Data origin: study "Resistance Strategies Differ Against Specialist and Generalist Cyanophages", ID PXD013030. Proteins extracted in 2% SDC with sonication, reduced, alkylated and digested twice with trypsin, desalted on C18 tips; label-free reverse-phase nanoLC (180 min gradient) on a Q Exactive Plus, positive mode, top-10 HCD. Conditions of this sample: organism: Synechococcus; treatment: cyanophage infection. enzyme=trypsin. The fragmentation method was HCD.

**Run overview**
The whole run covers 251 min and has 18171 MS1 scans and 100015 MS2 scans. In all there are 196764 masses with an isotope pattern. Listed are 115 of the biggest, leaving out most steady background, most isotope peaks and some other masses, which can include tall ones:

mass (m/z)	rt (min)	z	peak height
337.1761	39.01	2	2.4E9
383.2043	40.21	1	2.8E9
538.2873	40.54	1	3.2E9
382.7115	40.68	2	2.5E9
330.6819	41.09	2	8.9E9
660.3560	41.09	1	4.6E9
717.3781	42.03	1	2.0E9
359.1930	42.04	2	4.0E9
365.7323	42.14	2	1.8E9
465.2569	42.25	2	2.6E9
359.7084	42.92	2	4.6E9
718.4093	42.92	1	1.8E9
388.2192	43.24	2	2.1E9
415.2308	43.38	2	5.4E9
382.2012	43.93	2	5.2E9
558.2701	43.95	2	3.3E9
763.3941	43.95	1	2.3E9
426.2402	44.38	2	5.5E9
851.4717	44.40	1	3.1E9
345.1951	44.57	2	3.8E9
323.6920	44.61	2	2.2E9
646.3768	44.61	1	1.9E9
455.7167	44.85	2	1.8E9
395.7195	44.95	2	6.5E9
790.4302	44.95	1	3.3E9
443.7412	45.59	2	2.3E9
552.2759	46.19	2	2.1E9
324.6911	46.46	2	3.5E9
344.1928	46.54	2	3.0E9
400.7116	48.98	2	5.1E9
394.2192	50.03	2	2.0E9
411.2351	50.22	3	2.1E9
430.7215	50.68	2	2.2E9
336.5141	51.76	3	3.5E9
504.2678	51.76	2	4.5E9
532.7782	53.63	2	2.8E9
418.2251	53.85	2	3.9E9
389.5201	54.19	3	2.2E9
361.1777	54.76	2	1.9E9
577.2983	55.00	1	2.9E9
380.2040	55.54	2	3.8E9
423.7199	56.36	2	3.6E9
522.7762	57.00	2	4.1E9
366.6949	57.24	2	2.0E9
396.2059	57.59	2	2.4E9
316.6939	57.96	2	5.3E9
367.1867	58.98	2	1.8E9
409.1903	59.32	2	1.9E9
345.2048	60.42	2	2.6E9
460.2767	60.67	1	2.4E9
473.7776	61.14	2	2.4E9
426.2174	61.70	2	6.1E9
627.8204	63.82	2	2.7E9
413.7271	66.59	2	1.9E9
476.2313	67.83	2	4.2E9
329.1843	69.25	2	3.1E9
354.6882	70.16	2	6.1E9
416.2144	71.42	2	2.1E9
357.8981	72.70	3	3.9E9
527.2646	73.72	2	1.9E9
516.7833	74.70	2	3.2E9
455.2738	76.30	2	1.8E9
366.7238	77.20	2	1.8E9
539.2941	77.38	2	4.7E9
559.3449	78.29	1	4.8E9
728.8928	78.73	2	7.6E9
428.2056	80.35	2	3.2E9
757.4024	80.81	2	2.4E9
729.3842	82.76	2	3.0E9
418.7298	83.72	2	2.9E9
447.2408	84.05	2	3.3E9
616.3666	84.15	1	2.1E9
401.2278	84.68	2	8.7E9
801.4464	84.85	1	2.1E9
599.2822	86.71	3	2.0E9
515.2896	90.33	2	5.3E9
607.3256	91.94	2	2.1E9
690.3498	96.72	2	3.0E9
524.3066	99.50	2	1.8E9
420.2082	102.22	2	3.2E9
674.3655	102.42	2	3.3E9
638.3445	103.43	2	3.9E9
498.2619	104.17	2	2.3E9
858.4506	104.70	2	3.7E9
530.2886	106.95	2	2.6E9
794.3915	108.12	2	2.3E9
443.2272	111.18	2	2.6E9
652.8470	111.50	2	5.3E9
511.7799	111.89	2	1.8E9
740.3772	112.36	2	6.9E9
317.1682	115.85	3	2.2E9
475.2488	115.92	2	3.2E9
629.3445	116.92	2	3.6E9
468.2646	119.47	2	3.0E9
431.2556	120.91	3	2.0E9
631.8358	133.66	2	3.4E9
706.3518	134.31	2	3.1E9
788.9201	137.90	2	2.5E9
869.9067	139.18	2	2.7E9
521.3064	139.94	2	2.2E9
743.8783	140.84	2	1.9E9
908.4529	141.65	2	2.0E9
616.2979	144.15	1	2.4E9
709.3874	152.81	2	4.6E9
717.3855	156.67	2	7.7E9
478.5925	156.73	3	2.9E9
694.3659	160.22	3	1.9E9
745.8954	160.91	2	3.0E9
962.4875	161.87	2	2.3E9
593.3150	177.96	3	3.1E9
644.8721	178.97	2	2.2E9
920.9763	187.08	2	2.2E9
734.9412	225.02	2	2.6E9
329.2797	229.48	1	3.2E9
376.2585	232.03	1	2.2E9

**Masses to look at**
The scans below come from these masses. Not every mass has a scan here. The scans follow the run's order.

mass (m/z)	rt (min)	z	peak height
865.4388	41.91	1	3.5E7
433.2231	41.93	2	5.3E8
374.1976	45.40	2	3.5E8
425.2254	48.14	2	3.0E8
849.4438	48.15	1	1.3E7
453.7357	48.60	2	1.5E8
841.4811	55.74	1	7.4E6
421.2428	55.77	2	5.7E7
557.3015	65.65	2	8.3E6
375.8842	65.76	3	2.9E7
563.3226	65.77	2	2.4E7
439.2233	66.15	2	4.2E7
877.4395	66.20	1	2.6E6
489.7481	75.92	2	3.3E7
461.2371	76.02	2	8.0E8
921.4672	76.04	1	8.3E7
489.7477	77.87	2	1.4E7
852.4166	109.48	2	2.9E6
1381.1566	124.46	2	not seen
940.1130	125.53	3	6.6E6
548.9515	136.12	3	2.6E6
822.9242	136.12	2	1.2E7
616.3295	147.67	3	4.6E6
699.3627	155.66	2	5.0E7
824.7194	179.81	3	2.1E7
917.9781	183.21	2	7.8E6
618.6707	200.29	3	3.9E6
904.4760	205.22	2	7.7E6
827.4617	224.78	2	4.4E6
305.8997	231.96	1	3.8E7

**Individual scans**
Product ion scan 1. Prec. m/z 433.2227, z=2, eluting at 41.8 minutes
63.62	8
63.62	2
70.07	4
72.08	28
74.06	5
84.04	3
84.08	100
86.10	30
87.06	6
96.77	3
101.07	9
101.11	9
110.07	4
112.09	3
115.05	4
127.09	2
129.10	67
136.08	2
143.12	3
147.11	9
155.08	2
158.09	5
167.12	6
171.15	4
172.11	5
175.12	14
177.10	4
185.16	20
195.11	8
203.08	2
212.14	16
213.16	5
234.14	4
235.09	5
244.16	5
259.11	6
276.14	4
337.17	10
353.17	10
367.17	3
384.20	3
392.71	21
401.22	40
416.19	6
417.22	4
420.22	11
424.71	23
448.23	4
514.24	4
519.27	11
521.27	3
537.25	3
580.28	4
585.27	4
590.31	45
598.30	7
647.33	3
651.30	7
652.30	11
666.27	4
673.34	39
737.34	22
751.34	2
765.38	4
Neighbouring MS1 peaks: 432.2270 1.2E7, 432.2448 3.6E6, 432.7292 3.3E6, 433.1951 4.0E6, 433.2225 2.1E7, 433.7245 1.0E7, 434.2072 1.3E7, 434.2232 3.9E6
Potential peptides:
  KM(+15.99)AAC(+57.02)LR | 0.99
Interpreted peaks:
175.12,y1 +R
448.23,y3 +C(+57.02)L
519.27,y4 +A
590.31,y5 +A
737.34,y6 +M(+15.99)
276.14,b2 +KM(+15.99)
158.09,y1-NH3
673.34,y6-CH4SO
212.14,b2-CH4SO
259.11,b2-NH3
101.11,a1
401.22,parent-CH4SO++
424.71,parent-NH3++
416.19,internal-AAC(+57.02)L
84.08,imm K-NH3
86.10,imm L/I
112.09,imm R-NH3

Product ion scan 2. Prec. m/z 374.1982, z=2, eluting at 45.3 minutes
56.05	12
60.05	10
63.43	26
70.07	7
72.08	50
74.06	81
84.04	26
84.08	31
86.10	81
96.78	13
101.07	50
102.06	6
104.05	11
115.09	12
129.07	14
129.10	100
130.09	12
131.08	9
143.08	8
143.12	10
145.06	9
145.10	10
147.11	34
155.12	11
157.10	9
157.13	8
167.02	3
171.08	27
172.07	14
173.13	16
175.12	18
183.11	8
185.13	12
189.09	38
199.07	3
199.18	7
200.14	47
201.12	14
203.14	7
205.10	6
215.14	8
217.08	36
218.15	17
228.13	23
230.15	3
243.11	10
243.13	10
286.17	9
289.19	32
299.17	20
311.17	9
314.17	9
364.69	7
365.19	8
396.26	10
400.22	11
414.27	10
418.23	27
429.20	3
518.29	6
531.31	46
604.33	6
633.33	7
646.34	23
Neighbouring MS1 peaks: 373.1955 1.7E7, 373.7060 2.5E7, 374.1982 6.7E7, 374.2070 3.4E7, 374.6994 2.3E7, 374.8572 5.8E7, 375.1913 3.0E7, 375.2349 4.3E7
Potential peptides:
  TDIEAAK | 0.99
Interpreted peaks:
147.11,y1 +K
218.15,y2 +A
289.19,y3 +A
418.23,y4 +E
531.31,y5 +I
646.34,y6 +D
217.08,b2 +TD
129.10,y1-H2O
130.09,y1-NH3
200.14,y2-H2O
201.12,y2-NH3
400.22,y4-H2O
199.07,b2-H2O
74.06,a1
189.09,a2
365.19,parent-H2O++
314.17,internal-IEA
429.20,internal-DIEA
84.04,imm E-H2O
84.08,imm K-NH3
86.10,imm L/I
102.06,imm E

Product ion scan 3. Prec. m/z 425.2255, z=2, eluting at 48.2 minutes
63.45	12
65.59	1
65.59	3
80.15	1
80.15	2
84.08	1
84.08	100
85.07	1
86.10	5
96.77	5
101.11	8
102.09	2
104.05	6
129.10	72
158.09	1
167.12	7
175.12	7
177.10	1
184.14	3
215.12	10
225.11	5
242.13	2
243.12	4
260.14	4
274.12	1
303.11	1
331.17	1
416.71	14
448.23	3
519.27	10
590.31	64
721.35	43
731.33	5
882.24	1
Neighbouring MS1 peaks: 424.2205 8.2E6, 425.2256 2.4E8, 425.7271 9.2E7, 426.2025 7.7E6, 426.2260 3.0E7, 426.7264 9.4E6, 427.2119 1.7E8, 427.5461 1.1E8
Relative to scan 1, this peptide measures about 15.99 Da lighter. Recurring here: that scan's y1, y3, y4 and y5. Moved by the same mass: scan 1's b2 to 260.14, y6 to 721.35.
Potential peptides:
  KMAAC(+57.02)LR | 0.99
Interpreted peaks:
175.12,y1 +R
448.23,y3 +C(+57.02)L
519.27,y4 +A
590.31,y5 +A
721.35,y6 +M
260.14,b2 +KM
158.09,y1-NH3
242.13,b2-H2O
243.12,b2-NH3
101.11,a1
416.71,parent-NH3++
274.12,internal-C(+57.02)L
303.11,internal-AAC(+57.02)
84.08,imm K-NH3
86.10,imm L/I
104.05,imm M

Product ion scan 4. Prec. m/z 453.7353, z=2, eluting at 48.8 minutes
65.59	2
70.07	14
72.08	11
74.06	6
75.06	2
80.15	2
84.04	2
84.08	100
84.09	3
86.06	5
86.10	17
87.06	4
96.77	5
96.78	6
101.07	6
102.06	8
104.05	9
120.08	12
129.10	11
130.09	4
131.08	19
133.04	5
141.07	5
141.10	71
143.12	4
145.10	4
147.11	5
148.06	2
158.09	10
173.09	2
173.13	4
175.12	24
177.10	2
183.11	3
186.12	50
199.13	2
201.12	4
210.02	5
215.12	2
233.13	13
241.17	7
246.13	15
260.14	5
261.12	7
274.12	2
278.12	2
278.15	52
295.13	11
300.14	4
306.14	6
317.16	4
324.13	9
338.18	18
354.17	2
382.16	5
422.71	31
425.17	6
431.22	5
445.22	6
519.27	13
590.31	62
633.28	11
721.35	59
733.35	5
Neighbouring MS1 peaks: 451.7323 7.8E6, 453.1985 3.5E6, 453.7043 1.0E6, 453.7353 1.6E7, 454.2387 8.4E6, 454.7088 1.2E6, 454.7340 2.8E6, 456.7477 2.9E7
Compared with scan 3, this peptide measures about 57.02 Da heavier. Recurring here: scan 3's y1, y4, y5 and y6. Shifted by that mass: that scan's b2 to 317.16.
Potential peptides:
  K(+57.02)MAAC(+57.02)LR | 0.50
  (+57.02)-KMAAC(+57.02)LR | 0.40
Interpreted peaks for the leading candidate:
175.12,y1 +R
519.27,y4 +AC(+57.02)L
260.14,y4++
590.31,y5 +A
721.35,y6 +M
317.16,b2 +K(+57.02)M
158.09,y1-NH3
300.14,b2-NH3
445.22,parent-NH3++
274.12,internal-MAA
86.10,imm L/I
104.05,imm M
133.04,imm C(cam)

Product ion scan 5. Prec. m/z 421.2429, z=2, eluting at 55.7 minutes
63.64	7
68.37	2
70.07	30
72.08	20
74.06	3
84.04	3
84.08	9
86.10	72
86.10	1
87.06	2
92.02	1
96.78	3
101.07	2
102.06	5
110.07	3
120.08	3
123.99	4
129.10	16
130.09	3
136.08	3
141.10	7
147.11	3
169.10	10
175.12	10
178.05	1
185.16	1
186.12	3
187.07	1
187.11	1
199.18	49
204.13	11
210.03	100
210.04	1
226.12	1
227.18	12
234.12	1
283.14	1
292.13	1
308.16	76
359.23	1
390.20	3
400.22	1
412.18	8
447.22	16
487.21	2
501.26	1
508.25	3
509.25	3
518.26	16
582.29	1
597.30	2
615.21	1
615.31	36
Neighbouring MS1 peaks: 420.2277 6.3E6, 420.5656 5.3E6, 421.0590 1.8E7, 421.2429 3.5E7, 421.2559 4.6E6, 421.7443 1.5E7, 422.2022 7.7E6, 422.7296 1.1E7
Potential peptides:
  LLPAGGEGK | 0.99
Interpreted peaks:
147.11,y1 +K
204.13,y2 +G
390.20,y4 +GE
447.22,y5 +G
518.26,y6 +A
615.31,y7 +P
308.16,y7++
227.18,b2 +LL
129.10,y1-H2O
130.09,y1-NH3
186.12,y2-H2O
187.11,y2-NH3
597.30,y7-H2O
199.18,a2
141.10,internal-PA-CO
169.10,internal-PA
187.07,internal-GE
226.12,internal-PAG
283.14,internal-PAGG
412.18,internal-PAGGE
70.07,imm P
84.04,imm E-H2O
84.08,imm K-NH3
86.10,imm L/I
102.06,imm E

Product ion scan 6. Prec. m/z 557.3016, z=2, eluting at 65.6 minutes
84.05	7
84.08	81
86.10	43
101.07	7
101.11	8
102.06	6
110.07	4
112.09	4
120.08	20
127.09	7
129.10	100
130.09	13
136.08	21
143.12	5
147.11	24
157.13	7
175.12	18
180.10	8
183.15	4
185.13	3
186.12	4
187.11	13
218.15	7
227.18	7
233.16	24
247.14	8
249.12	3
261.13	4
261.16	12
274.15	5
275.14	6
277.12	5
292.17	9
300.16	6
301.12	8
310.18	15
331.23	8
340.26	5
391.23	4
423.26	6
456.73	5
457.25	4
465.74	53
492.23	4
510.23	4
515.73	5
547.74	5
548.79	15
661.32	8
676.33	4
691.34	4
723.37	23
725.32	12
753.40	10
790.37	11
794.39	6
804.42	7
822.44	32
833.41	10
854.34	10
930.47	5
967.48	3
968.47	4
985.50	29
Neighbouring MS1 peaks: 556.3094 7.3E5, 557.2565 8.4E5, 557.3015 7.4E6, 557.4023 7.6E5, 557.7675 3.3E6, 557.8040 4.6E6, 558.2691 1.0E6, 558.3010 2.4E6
Potential peptides:
  KYVGNELYK | 0.99
Interpreted peaks:
147.11,y1 +K
310.18,y2 +Y
423.26,y3 +L
723.37,y6 +GNE
822.44,y7 +V
985.50,y8 +Y
292.17,b2 +KY
391.23,b3 +V
691.34,b6 +GNE
804.42,b7 +L
129.10,y1-H2O
130.09,y1-NH3
968.47,y8-NH3
274.15,b2-H2O
275.14,b2-NH3
101.11,a1
548.79,parent-NH3++
301.12,internal-GNE
84.05,imm E-H2O
84.08,imm K-NH3
86.10,imm L/I
102.06,imm E
136.08,imm Y

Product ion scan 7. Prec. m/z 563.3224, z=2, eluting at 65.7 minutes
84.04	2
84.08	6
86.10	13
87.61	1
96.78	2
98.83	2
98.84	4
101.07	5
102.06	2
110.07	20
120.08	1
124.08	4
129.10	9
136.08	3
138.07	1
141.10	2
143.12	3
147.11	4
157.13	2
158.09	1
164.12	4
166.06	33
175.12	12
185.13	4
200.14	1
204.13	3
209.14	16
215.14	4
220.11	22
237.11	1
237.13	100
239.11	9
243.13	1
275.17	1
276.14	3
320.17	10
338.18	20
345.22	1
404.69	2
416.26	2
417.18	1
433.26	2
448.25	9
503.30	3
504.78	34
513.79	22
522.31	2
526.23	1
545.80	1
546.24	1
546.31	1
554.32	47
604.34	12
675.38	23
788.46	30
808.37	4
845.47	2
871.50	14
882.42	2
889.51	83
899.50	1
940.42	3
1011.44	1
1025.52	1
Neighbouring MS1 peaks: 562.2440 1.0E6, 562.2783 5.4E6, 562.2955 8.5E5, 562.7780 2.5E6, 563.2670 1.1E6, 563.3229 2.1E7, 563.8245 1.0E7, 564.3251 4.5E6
Potential peptides:
  VHTLATSAGIR | 0.99
Interpreted peaks:
175.12,y1 +R
345.22,y3 +GI
416.26,y4 +A
503.30,y5 +S
604.34,y6 +T
675.38,y7 +A
788.46,y8 +L
889.51,y9 +T
513.79,y10++ +H
237.13,b2 +VH
338.18,b3 +T
522.31,b5 +LA
158.09,y1-NH3
871.50,y9-H2O
504.78,y10-H2O++
320.17,b3-H2O
433.26,b4-H2O
209.14,a2
554.32,parent-H2O++
157.13,internal-LA-CO
185.13,internal-LA
215.14,internal-TL
239.11,internal-HT
86.10,imm L/I
110.07,imm H

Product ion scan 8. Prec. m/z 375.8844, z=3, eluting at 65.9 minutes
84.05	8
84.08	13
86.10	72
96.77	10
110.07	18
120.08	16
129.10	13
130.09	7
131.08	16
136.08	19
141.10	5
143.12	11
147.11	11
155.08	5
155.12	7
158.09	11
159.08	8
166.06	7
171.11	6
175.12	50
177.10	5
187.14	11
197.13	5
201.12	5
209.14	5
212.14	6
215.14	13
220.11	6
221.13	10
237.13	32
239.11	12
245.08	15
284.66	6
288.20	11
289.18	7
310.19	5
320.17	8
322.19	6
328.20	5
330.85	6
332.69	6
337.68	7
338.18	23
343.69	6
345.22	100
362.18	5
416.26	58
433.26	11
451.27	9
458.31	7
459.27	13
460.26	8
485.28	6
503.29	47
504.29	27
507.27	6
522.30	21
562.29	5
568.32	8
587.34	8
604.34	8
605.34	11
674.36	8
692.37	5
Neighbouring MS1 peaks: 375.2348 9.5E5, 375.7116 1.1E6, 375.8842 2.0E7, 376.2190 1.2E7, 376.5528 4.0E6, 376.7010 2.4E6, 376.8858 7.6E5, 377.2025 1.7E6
The same neutral mass as scan 7, in a different charge state and at about the same time. Recurring here: that scan's b2, b3, b5, y1, y3, y4, y5 and y6.
Potential peptides:
  VHTLATSAGIR | 0.99
Interpreted peaks:
175.12,y1 +R
288.20,y2 +I
345.22,y3 +G
416.26,y4 +A
503.29,y5 +S
604.34,y6 +T
237.13,b2 +VH
338.18,b3 +T
451.27,b4 +L
522.30,b5 +A
158.09,y1-NH3
328.20,y3-NH3
485.28,y5-H2O
320.17,b3-H2O
433.26,b4-H2O
504.29,b5-H2O
605.34,b6-H2O
692.37,b7-H2O
209.14,a2
310.19,a3
131.08,internal-SA-CO
143.12,internal-GI-CO
159.08,internal-SA
171.11,internal-GI
187.14,internal-TL-CO
197.13,internal-TL-H2O
215.14,internal-TL
239.11,internal-HT
86.10,imm L/I
110.07,imm H

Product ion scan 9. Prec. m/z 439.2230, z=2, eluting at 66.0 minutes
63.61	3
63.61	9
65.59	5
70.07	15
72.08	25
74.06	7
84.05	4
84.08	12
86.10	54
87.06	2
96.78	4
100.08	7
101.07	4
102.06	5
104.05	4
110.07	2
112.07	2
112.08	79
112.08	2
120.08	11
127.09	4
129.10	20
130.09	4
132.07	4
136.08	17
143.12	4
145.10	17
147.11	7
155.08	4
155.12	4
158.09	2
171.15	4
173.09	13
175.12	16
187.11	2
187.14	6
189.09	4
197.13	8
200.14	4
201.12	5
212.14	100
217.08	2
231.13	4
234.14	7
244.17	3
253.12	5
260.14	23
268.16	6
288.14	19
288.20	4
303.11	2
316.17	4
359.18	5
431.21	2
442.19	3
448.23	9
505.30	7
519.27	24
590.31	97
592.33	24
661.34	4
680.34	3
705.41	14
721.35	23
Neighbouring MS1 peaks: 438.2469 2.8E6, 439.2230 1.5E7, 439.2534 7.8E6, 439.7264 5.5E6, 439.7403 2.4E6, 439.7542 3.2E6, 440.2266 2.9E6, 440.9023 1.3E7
Relative to scan 3, the neutral mass is about 28.00 Da heavier. Shared peaks include scan 3's y1, y3, y4, y5 and y6. Moved by the same mass: scan 3's b2 to 288.14.
Potential peptides:
  K(+27.99)MAAC(+57.02)LR | 0.90
Interpreted peaks:
175.12,y1 +R
288.20,y2 +L
448.23,y3 +C(+57.02)
519.27,y4 +A
590.31,y5 +A
721.35,y6 +M
288.14,b2 +K(+27.99)M
359.18,b3 +A
158.09,y1-NH3
431.21,y3-NH3
129.10,a1
303.11,internal-AAC(+57.02)
86.10,imm L/I
104.05,imm M

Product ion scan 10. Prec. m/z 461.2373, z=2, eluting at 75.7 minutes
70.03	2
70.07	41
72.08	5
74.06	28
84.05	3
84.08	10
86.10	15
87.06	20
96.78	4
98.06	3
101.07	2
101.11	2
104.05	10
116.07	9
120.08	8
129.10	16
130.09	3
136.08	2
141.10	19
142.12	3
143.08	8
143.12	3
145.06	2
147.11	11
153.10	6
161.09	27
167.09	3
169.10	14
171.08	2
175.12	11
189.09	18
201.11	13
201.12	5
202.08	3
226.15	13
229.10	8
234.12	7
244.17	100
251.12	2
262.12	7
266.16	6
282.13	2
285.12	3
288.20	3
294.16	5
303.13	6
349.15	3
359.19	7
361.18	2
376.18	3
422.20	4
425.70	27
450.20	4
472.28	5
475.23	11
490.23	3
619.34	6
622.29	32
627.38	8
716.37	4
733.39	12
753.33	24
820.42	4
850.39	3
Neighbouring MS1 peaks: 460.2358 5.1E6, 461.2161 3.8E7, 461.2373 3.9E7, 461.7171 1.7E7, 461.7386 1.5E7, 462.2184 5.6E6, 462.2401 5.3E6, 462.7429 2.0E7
Potential peptides:
  TSNFIDPK | 0.98
Interpreted peaks:
147.11,y1 +K
244.17,y2 +P
359.19,y3 +D
472.28,y4 +I
619.34,y5 +F
733.39,y6 +N
820.42,y7 +S
189.09,b2 +TS
303.13,b3 +N
450.20,b4 +F
129.10,y1-H2O
130.09,y1-NH3
226.15,y2-H2O
171.08,b2-H2O
285.12,b3-H2O
74.06,a1
161.09,a2
422.20,a4
202.08,internal-SN
234.12,internal-NF-CO
262.12,internal-NF
349.15,internal-SNF
376.18,internal-FID
490.23,internal-NFID
70.07,imm P
84.08,imm K-NH3
86.10,imm L/I
87.06,imm N
101.11,imm K
120.08,imm F
Likely co-fragmented peptide: APMFNADR (2+, m/z 461.22): b2 169.10, y1 175.12, y3 361.18, y4 475.23, y5 622.29, y6 753.33, y7 850.39

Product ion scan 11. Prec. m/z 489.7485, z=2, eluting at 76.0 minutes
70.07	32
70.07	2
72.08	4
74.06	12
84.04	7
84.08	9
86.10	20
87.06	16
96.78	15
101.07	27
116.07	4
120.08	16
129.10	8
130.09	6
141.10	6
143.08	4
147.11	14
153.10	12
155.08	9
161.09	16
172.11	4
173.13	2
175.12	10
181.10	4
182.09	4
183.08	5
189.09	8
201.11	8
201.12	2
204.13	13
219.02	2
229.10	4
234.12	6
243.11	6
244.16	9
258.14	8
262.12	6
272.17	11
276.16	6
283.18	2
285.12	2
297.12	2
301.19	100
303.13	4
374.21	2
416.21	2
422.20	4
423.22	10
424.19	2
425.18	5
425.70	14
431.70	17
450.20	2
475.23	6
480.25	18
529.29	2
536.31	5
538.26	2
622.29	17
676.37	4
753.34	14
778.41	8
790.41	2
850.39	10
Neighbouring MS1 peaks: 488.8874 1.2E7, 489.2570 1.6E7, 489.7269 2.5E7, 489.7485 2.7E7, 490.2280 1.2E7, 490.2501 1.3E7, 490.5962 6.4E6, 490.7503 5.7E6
Potential peptides: not identified

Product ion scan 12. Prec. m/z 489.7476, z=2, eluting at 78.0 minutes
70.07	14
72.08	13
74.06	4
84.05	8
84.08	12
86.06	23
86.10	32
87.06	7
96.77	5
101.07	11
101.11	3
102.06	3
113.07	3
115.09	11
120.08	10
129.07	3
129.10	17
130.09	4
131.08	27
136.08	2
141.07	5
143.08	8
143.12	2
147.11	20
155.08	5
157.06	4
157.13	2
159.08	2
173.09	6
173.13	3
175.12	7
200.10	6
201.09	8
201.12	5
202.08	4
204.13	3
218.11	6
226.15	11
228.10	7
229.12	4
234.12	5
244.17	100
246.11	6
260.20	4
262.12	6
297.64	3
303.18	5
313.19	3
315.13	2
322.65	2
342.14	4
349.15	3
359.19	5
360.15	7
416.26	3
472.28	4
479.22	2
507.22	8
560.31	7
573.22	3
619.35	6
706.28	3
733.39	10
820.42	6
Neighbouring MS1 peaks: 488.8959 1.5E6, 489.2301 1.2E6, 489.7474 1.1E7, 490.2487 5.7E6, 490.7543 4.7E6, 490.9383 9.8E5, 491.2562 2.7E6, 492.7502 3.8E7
Relative to scan 10, the neutral mass is about 57.02 Da heavier. The peaks in common include scan 10's y1, y2, y3, y4, y5, y6 and y7. Moved by the same mass: that scan's b2 to 246.11, b3 to 360.15, b4 to 507.22.
Potential peptides:
  (+57.02)-TSNFIDPK | 0.80
  (+57.02)-TSNFLDPK | 0.05
Interpreted peaks for the leading candidate:
147.11,y1 +K
244.17,y2 +P
359.19,y3 +D
472.28,y4 +I
619.35,y5 +F
733.39,y6 +N
820.42,y7 +S
159.08,b1 +(+57.02)-T
246.11,b2 +S
360.15,b3 +N
507.22,b4 +F
129.10,y1-H2O
130.09,y1-NH3
226.15,y2-H2O
228.10,b2-H2O
342.14,b3-H2O
131.08,a1
218.11,a2
479.22,a4
201.12,internal-ID-CO
202.08,internal-SN
229.12,internal-ID
234.12,internal-NF-CO
262.12,internal-NF
349.15,internal-SNF
70.07,imm P
74.06,imm T
84.08,imm K-NH3
86.10,imm L/I
87.06,imm N
101.11,imm K
120.08,imm F

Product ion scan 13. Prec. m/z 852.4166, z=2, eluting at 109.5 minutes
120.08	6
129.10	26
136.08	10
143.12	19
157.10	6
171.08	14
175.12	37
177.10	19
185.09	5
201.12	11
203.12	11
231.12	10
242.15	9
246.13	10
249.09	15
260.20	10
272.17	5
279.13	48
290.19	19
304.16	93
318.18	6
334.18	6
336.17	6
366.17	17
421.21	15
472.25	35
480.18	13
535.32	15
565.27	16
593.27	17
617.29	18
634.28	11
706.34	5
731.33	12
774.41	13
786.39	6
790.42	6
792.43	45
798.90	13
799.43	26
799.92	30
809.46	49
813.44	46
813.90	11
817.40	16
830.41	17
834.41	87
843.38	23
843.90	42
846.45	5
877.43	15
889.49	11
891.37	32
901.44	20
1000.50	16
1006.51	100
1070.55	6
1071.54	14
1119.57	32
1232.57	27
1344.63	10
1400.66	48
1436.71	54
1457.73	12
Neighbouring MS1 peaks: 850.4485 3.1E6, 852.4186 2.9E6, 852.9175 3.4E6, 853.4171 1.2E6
Potential peptides:
  RSLDLLDQEGTGDER | 0.55
Interpreted peaks:
175.12,y1 +R
304.16,y2 +E
634.28,y6
891.37,y8 +QE
1232.57,y11 +LLD
472.25,b4
813.44,b7 +LLD
1070.55,b9 +QE
1400.66,b13
843.90,parent-NH3++

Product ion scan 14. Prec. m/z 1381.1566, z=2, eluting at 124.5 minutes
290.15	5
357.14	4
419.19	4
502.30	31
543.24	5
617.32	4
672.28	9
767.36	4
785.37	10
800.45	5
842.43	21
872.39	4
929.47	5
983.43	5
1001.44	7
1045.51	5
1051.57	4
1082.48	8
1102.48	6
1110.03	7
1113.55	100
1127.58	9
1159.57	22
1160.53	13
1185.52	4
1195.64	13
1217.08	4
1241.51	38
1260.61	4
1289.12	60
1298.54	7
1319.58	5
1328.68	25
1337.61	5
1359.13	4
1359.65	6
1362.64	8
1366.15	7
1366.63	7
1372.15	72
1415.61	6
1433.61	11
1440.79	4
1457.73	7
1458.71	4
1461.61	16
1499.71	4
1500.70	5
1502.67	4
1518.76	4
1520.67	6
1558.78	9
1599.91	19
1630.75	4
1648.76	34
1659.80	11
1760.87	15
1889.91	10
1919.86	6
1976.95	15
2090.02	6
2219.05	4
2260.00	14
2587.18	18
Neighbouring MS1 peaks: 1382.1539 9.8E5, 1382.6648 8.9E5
Potential peptides:
  SPGSDVELSETTTESKPSSPQDLVDR | 0.99
Interpreted peaks:
290.15,y2 +DR
502.30,y4 +LV
617.32,y5 +D
842.43,y7 +PQ
929.47,y8 +S
1113.55,y10 +PS
1328.68,y12 +SK
1457.73,y13 +E
1558.78,y14 +T
1659.80,y15 +T
1760.87,y16 +T
1889.91,y17 +E
1976.95,y18 +S
2090.02,y19 +L
1045.51,y19++
2219.05,y20 +E
1110.03,y20++
1159.57,y21++ +V
1217.08,y22++ +D
1260.61,y23++ +S
1289.12,y24++ +G
1337.61,y25++ +P
543.24,b6
672.28,b7 +E
785.37,b8 +L
872.39,b9 +S
1001.44,b10 +E
1102.48,b11 +T
1433.61,b14 +TTE
1520.67,b15 +S
1648.76,b16 +K
1919.86,b19 +PSS
2260.00,b22 +PQD
2587.18,b25 +LVD
767.36,b8-H2O
983.43,b10-H2O
1185.52,b12-H2O
1415.61,b14-H2O
1502.67,b15-H2O
1630.75,b16-H2O
1372.15,parent-H2O++
357.14,internal-PGSD

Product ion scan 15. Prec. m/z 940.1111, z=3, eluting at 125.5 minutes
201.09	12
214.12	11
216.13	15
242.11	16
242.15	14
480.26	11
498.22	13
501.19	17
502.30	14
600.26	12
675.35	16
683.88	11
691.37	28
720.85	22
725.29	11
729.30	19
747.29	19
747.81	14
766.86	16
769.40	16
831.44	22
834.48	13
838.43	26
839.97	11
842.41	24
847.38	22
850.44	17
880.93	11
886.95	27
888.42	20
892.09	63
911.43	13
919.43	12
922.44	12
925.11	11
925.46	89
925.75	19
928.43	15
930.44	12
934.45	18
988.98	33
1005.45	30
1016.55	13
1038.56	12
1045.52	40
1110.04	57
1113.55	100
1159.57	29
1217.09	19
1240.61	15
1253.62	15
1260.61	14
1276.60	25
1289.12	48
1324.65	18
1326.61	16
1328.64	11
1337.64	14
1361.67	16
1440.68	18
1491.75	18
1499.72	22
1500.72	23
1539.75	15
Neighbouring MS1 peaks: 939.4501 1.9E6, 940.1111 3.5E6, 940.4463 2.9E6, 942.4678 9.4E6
Potential peptides:
  (+57.02)-SPGSDVELSETTTESKPSSPQDLVDR | 0.30
Interpreted peaks:
502.30,y4
1113.55,y10
880.93,y16++
988.98,y18++ +SE
1045.52,y19++ +L
1110.04,y20++ +E
1159.57,y21++ +V
1217.09,y22++ +D
1260.61,y23++ +S
1289.12,y24++ +G
1337.64,y25++ +P
892.09,y25+++
242.11,b2 +(+57.02)-SP
501.19,b5 +GSD
600.26,b6 +V
729.30,b7 +E
1440.68,y13-NH3
720.85,y13-NH3++
1328.64,y25-H2O++
214.12,a2
934.45,parent-NH3+++

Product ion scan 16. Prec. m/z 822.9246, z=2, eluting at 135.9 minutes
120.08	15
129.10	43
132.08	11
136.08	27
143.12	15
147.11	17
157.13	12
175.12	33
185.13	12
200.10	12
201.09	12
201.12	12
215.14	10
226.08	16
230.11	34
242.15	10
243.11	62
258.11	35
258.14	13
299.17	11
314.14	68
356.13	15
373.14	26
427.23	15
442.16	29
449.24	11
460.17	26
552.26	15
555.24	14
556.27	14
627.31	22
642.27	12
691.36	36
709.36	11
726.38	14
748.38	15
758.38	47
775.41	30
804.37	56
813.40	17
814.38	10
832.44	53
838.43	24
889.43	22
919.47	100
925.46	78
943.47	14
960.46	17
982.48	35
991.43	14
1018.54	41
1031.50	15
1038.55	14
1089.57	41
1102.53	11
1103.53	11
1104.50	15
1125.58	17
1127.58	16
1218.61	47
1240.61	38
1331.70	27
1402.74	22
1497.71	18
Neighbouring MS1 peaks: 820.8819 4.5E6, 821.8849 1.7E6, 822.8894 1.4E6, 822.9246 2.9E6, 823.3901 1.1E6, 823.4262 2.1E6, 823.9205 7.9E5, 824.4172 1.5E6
Potential peptides:
  NQALEAVSGPSMTLAR | 0.99
Interpreted peaks:
175.12,y1 +R
775.41,y7
832.44,y8 +G
919.47,y9 +S
1018.54,y10 +V
1089.57,y11 +A
1218.61,y12 +E
1331.70,y13 +L
1402.74,y14 +A
243.11,b2 +NQ
314.14,b3 +A
427.23,b4 +L
556.27,b5 +E
627.31,b6 +A
726.38,b7 +V
758.38,y7-NH3
226.08,b2-NH3
709.36,b7-NH3
157.13,internal-AL-CO
185.13,internal-AL
200.10,internal-QA
201.09,internal-EA
215.14,internal-TL
258.14,internal-AVS

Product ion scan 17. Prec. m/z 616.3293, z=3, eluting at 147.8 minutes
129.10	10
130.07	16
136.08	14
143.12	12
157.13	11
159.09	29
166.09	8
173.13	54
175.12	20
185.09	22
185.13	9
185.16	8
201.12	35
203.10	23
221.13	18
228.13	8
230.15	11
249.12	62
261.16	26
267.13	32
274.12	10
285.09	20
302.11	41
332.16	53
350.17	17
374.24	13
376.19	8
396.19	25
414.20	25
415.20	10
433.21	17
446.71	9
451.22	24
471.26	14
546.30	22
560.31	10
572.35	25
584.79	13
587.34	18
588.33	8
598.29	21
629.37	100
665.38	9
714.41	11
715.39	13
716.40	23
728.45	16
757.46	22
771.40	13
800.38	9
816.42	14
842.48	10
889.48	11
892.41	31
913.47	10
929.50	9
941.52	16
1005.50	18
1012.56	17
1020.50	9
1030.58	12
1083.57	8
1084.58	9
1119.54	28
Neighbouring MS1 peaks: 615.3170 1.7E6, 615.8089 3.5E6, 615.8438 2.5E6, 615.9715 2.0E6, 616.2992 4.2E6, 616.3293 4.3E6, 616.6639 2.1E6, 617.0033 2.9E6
Potential peptides:
  SLGH(+57.02)PVEDLNVGGGLGIR | 0.20
  SLGHPVE(+57.02)DLNVGGGLGIR | 0.05
  SLGHPVED(+57.02)LNVGGGLGIR | 0.05
Interpreted peaks for the leading candidate:
175.12,y1 +R
572.35,y6
629.37,y7 +G
728.45,y8 +V
842.48,y9 +N
201.12,b2 +SL
892.41,b8
446.71,b8++
1005.50,b9 +L
1119.54,b10 +N
173.13,a2
230.15,a3
228.13,internal-GGL

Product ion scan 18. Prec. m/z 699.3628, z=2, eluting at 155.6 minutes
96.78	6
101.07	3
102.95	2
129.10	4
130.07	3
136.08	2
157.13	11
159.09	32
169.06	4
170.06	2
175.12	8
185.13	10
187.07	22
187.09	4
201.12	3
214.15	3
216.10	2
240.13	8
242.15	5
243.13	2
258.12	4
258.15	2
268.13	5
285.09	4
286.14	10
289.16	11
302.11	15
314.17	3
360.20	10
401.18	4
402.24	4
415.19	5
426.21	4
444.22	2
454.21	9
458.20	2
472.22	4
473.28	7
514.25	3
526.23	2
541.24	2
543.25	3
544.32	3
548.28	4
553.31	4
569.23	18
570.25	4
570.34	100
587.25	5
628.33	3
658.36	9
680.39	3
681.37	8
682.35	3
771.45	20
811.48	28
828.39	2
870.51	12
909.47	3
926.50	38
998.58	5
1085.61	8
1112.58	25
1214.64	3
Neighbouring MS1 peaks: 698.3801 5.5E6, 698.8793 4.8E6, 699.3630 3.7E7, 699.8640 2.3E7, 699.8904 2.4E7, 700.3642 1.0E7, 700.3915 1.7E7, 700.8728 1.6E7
Potential peptides:
  EGVWDLQPAINR | 0.99
Interpreted peaks:
175.12,y1 +R
289.16,y2 +N
402.24,y3 +I
473.28,y4 +A
570.34,y5 +P
811.48,y7 +LQ
926.50,y8 +D
1112.58,y9 +W
187.07,b2 +EG
286.14,b3 +V
472.22,b4 +W
587.25,b5 +D
828.39,b7 +LQ
553.31,y5-NH3
681.37,y6-NH3
909.47,y8-NH3
548.28,y9-NH3++
169.06,b2-H2O
268.13,b3-H2O
454.21,b4-H2O
569.23,b5-H2O
258.15,a3
444.22,a4
214.15,internal-LQ-CO
242.15,internal-LQ
302.11,internal-WD
401.18,internal-VWD
415.19,internal-WDL
458.20,internal-GVWD
101.07,imm Q
159.09,imm W
Likely co-fragmented peptide: ALESQVLNAIGQR (2+, m/z 699.89): b2 185.13, b3 314.17, y3 360.20, y5 544.32, b6 628.33, y6 658.36, y7 771.45, y8 870.51, y9 998.58, y10 1085.61

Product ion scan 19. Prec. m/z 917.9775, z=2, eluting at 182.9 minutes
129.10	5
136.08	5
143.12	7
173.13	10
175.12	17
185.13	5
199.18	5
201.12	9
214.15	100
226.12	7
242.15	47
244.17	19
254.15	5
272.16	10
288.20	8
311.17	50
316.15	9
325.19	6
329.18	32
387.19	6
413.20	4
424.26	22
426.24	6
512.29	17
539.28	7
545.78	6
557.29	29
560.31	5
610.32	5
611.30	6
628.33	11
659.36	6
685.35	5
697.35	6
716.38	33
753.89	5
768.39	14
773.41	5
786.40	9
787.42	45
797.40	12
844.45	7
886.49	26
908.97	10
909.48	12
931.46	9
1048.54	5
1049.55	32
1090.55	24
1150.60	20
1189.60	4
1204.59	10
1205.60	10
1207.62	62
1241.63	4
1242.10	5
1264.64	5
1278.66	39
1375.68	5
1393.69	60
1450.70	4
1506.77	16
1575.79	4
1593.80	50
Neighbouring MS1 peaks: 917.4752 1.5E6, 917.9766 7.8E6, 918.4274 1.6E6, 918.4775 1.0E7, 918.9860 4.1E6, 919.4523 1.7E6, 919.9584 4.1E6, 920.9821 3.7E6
Potential peptides: not identified

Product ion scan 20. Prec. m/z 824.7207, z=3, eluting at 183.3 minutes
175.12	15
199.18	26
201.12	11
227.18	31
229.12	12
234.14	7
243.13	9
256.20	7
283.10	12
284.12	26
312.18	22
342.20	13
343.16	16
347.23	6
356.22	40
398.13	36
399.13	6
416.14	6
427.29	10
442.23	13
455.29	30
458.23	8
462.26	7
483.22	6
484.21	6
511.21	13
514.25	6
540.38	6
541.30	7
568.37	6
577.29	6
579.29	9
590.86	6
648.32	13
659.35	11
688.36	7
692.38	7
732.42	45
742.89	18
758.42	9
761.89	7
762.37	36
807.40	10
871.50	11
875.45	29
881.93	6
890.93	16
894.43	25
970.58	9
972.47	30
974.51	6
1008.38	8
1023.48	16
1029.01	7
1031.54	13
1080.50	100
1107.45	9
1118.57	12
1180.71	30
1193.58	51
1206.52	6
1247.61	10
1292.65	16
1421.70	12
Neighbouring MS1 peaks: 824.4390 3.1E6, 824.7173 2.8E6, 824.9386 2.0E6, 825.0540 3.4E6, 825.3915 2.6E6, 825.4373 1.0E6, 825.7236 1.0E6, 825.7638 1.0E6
Potential peptides:
  EGNDLYEEFKESGVINADDLSK | 0.99
Interpreted peaks:
234.14,y2 +SK
347.23,y3 +L
462.26,y4 +D
577.29,y5 +D
648.32,y6 +A
762.37,y7 +N
875.45,y8 +I
974.51,y9 +V
1031.54,y10 +G
1118.57,y11 +S
1247.61,y12 +E
688.36,y13++ +K
761.89,y14++ +F
890.93,y16++ +EE
972.47,y17++ +Y
1029.01,y18++ +L
416.14,b4
881.93,y16-H2O++
283.10,b3-H2O
398.13,b4-H2O
511.21,b5-H2O
343.16,internal-NDL
Likely co-fragmented peptide: LLEVLGESDIQEFR (2+, m/z 824.43): y1 175.12, b2 227.18, b3 356.22, b4 455.29, b5 568.37, y4 579.29, y6 807.40, y7 894.43, y8 1023.48, y9 1080.50, y10 1193.58, y11 1292.65, y12 1421.70

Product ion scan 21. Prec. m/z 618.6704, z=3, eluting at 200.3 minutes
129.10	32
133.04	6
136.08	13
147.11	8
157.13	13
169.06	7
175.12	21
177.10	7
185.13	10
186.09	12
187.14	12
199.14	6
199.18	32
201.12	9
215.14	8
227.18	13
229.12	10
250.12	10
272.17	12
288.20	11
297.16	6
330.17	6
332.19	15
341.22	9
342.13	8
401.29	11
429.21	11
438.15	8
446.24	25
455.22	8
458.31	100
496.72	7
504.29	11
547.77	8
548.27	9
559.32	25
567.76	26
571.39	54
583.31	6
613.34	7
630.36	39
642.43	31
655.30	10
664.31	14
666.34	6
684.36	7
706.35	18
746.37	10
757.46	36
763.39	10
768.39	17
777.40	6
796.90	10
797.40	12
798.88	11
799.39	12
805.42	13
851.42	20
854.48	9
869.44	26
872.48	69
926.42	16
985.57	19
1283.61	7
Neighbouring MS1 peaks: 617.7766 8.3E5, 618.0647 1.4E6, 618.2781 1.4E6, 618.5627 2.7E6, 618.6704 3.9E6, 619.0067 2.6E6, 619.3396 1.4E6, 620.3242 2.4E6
Potential peptides:
  GQKPEDLTLDDALGLLR | 0.99
Interpreted peaks:
175.12,y1 +R
288.20,y2 +L
401.29,y3 +L
458.31,y4 +G
571.39,y5 +L
642.43,y6 +A
757.46,y7 +D
872.48,y8 +D
985.57,y9 +L
186.09,b2 +GQ
655.30,b6
768.39,b7 +L
869.44,b8 +T
1283.61,b12
854.48,y8-H2O
169.06,b2-NH3
297.16,b3-NH3
851.42,b8-H2O
157.13,internal-AL-CO
185.13,internal-AL
187.14,internal-LT-CO
199.18,internal-LL-CO
201.12,internal-DL-CO
215.14,internal-LT
227.18,internal-LL
229.12,internal-DL
330.17,internal-DLT
342.13,internal-PED
455.22,internal-PEDL

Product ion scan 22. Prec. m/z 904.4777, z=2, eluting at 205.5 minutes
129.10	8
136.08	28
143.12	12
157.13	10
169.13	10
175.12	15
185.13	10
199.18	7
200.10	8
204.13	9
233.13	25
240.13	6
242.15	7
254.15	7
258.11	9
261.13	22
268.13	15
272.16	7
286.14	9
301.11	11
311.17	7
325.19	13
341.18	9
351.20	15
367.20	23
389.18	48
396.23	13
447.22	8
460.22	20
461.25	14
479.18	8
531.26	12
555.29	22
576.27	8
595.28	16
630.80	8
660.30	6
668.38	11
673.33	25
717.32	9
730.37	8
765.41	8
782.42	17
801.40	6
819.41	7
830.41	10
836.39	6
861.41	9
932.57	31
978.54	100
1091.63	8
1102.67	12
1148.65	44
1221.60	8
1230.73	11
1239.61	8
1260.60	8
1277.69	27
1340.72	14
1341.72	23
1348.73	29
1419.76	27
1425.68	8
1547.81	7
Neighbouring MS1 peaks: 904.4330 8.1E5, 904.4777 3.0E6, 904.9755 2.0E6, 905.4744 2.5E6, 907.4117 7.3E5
Potential peptides:
  M(+15.99)LQAAEGLPVNLGFFGK | 0.99
Interpreted peaks:
204.13,y2 +GK
351.20,y3 +F
555.29,y5 +GF
668.38,y6 +L
782.42,y7 +N
978.54,y9 +PV
1091.63,y10 +L
1148.65,y11 +G
1277.69,y12 +E
1348.73,y13 +A
1419.76,y14 +A
1547.81,y15 +Q
261.13,b2 +M(+15.99)L
389.18,b3 +Q
460.22,b4 +A
531.26,b5 +A
660.30,b6 +E
717.32,b7 +G
830.41,b8 +L
129.10,y1-H2O
765.41,y15-H2O++
325.19,b3-CH4SO
396.23,b4-CH4SO
233.13,a2
200.10,internal-QA
242.15,internal-LQ
258.11,internal-AEG
311.17,internal-PVN

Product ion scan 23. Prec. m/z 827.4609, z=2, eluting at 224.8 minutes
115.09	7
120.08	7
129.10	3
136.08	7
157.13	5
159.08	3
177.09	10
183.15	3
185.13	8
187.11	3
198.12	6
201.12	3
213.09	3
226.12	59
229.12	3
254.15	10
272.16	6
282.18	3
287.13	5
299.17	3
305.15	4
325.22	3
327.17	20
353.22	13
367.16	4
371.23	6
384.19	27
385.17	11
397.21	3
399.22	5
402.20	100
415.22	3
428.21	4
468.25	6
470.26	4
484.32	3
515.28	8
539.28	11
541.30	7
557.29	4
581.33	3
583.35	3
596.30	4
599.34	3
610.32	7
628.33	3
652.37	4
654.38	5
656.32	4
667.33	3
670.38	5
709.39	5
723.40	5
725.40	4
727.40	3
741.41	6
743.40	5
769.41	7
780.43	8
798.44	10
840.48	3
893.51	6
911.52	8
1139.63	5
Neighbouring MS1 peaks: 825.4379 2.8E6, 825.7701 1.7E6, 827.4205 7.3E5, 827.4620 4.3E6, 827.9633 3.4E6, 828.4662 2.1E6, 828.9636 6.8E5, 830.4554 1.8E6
Potential peptides:
  ALSVLDAAGLIDLPQTG | 0.99
Interpreted peaks:
177.09,y2 +TG
305.15,y3 +Q
402.20,y4 +P
515.28,y5 +L
743.40,y7 +ID
185.13,b2 +AL
272.16,b3 +S
371.23,b4 +V
484.32,b5 +L
599.34,b6 +D
670.38,b7 +A
741.41,b8 +A
798.44,b9 +G
911.52,b10 +L
1139.63,b12 +ID
159.08,y2-H2O
287.13,y3-H2O
384.19,y4-H2O
385.17,y4-NH3
254.15,b3-H2O
353.22,b4-H2O
581.33,b6-H2O
652.37,b7-H2O
723.40,b8-H2O
780.43,b9-H2O
893.51,b10-H2O
157.13,a2
187.11,internal-SV
198.12,internal-PQ-CO
201.12,internal-LS
226.12,internal-PQ
229.12,internal-LD
327.17,internal-PQT
399.22,internal-VLDA
415.22,internal-SVLD

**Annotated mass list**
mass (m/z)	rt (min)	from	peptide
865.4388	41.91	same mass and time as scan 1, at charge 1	KM(+15.99)AAC(+57.02)LR
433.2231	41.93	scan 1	KM(+15.99)AAC(+57.02)LR
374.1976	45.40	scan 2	TDIEAAK
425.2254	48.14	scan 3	KMAAC(+57.02)LR
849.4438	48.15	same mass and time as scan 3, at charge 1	KMAAC(+57.02)LR
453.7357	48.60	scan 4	K(+57.02)MAAC(+57.02)LR (site uncertain)
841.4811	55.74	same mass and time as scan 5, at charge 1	LLPAGGEGK
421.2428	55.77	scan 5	LLPAGGEGK
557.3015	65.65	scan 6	KYVGNELYK
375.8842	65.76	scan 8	VHTLATSAGIR
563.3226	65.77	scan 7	VHTLATSAGIR
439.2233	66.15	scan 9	K(+27.99)MAAC(+57.02)LR
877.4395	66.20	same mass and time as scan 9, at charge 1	K(+27.99)MAAC(+57.02)LR
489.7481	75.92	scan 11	unlabelled
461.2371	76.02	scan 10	TSNFIDPK
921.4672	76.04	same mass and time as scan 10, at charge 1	TSNFIDPK
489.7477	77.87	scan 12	(+57.02)-TSNFIDPK (I or L uncertain)
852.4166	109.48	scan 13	RSLDLLDQEGTGDER (uncertain)
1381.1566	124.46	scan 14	SPGSDVELSETTTESKPSSPQDLVDR
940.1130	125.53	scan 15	(+57.02)-SPGSDVELSETTTESKPSSPQDLVDR (only a guess)
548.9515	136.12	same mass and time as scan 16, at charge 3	NQALEAVSGPSMTLAR
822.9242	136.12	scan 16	NQALEAVSGPSMTLAR
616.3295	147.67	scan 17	SLGH(+57.02)PVEDLNVGGGLGIR (only a guess)
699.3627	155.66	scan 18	EGVWDLQPAINR
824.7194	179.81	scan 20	EGNDLYEEFKESGVINADDLSK
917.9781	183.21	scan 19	unlabelled
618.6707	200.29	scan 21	GQKPEDLTLDDALGLLR
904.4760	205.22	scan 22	M(+15.99)LQAAEGLPVNLGFFGK
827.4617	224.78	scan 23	ALSVLDAAGLIDLPQTG
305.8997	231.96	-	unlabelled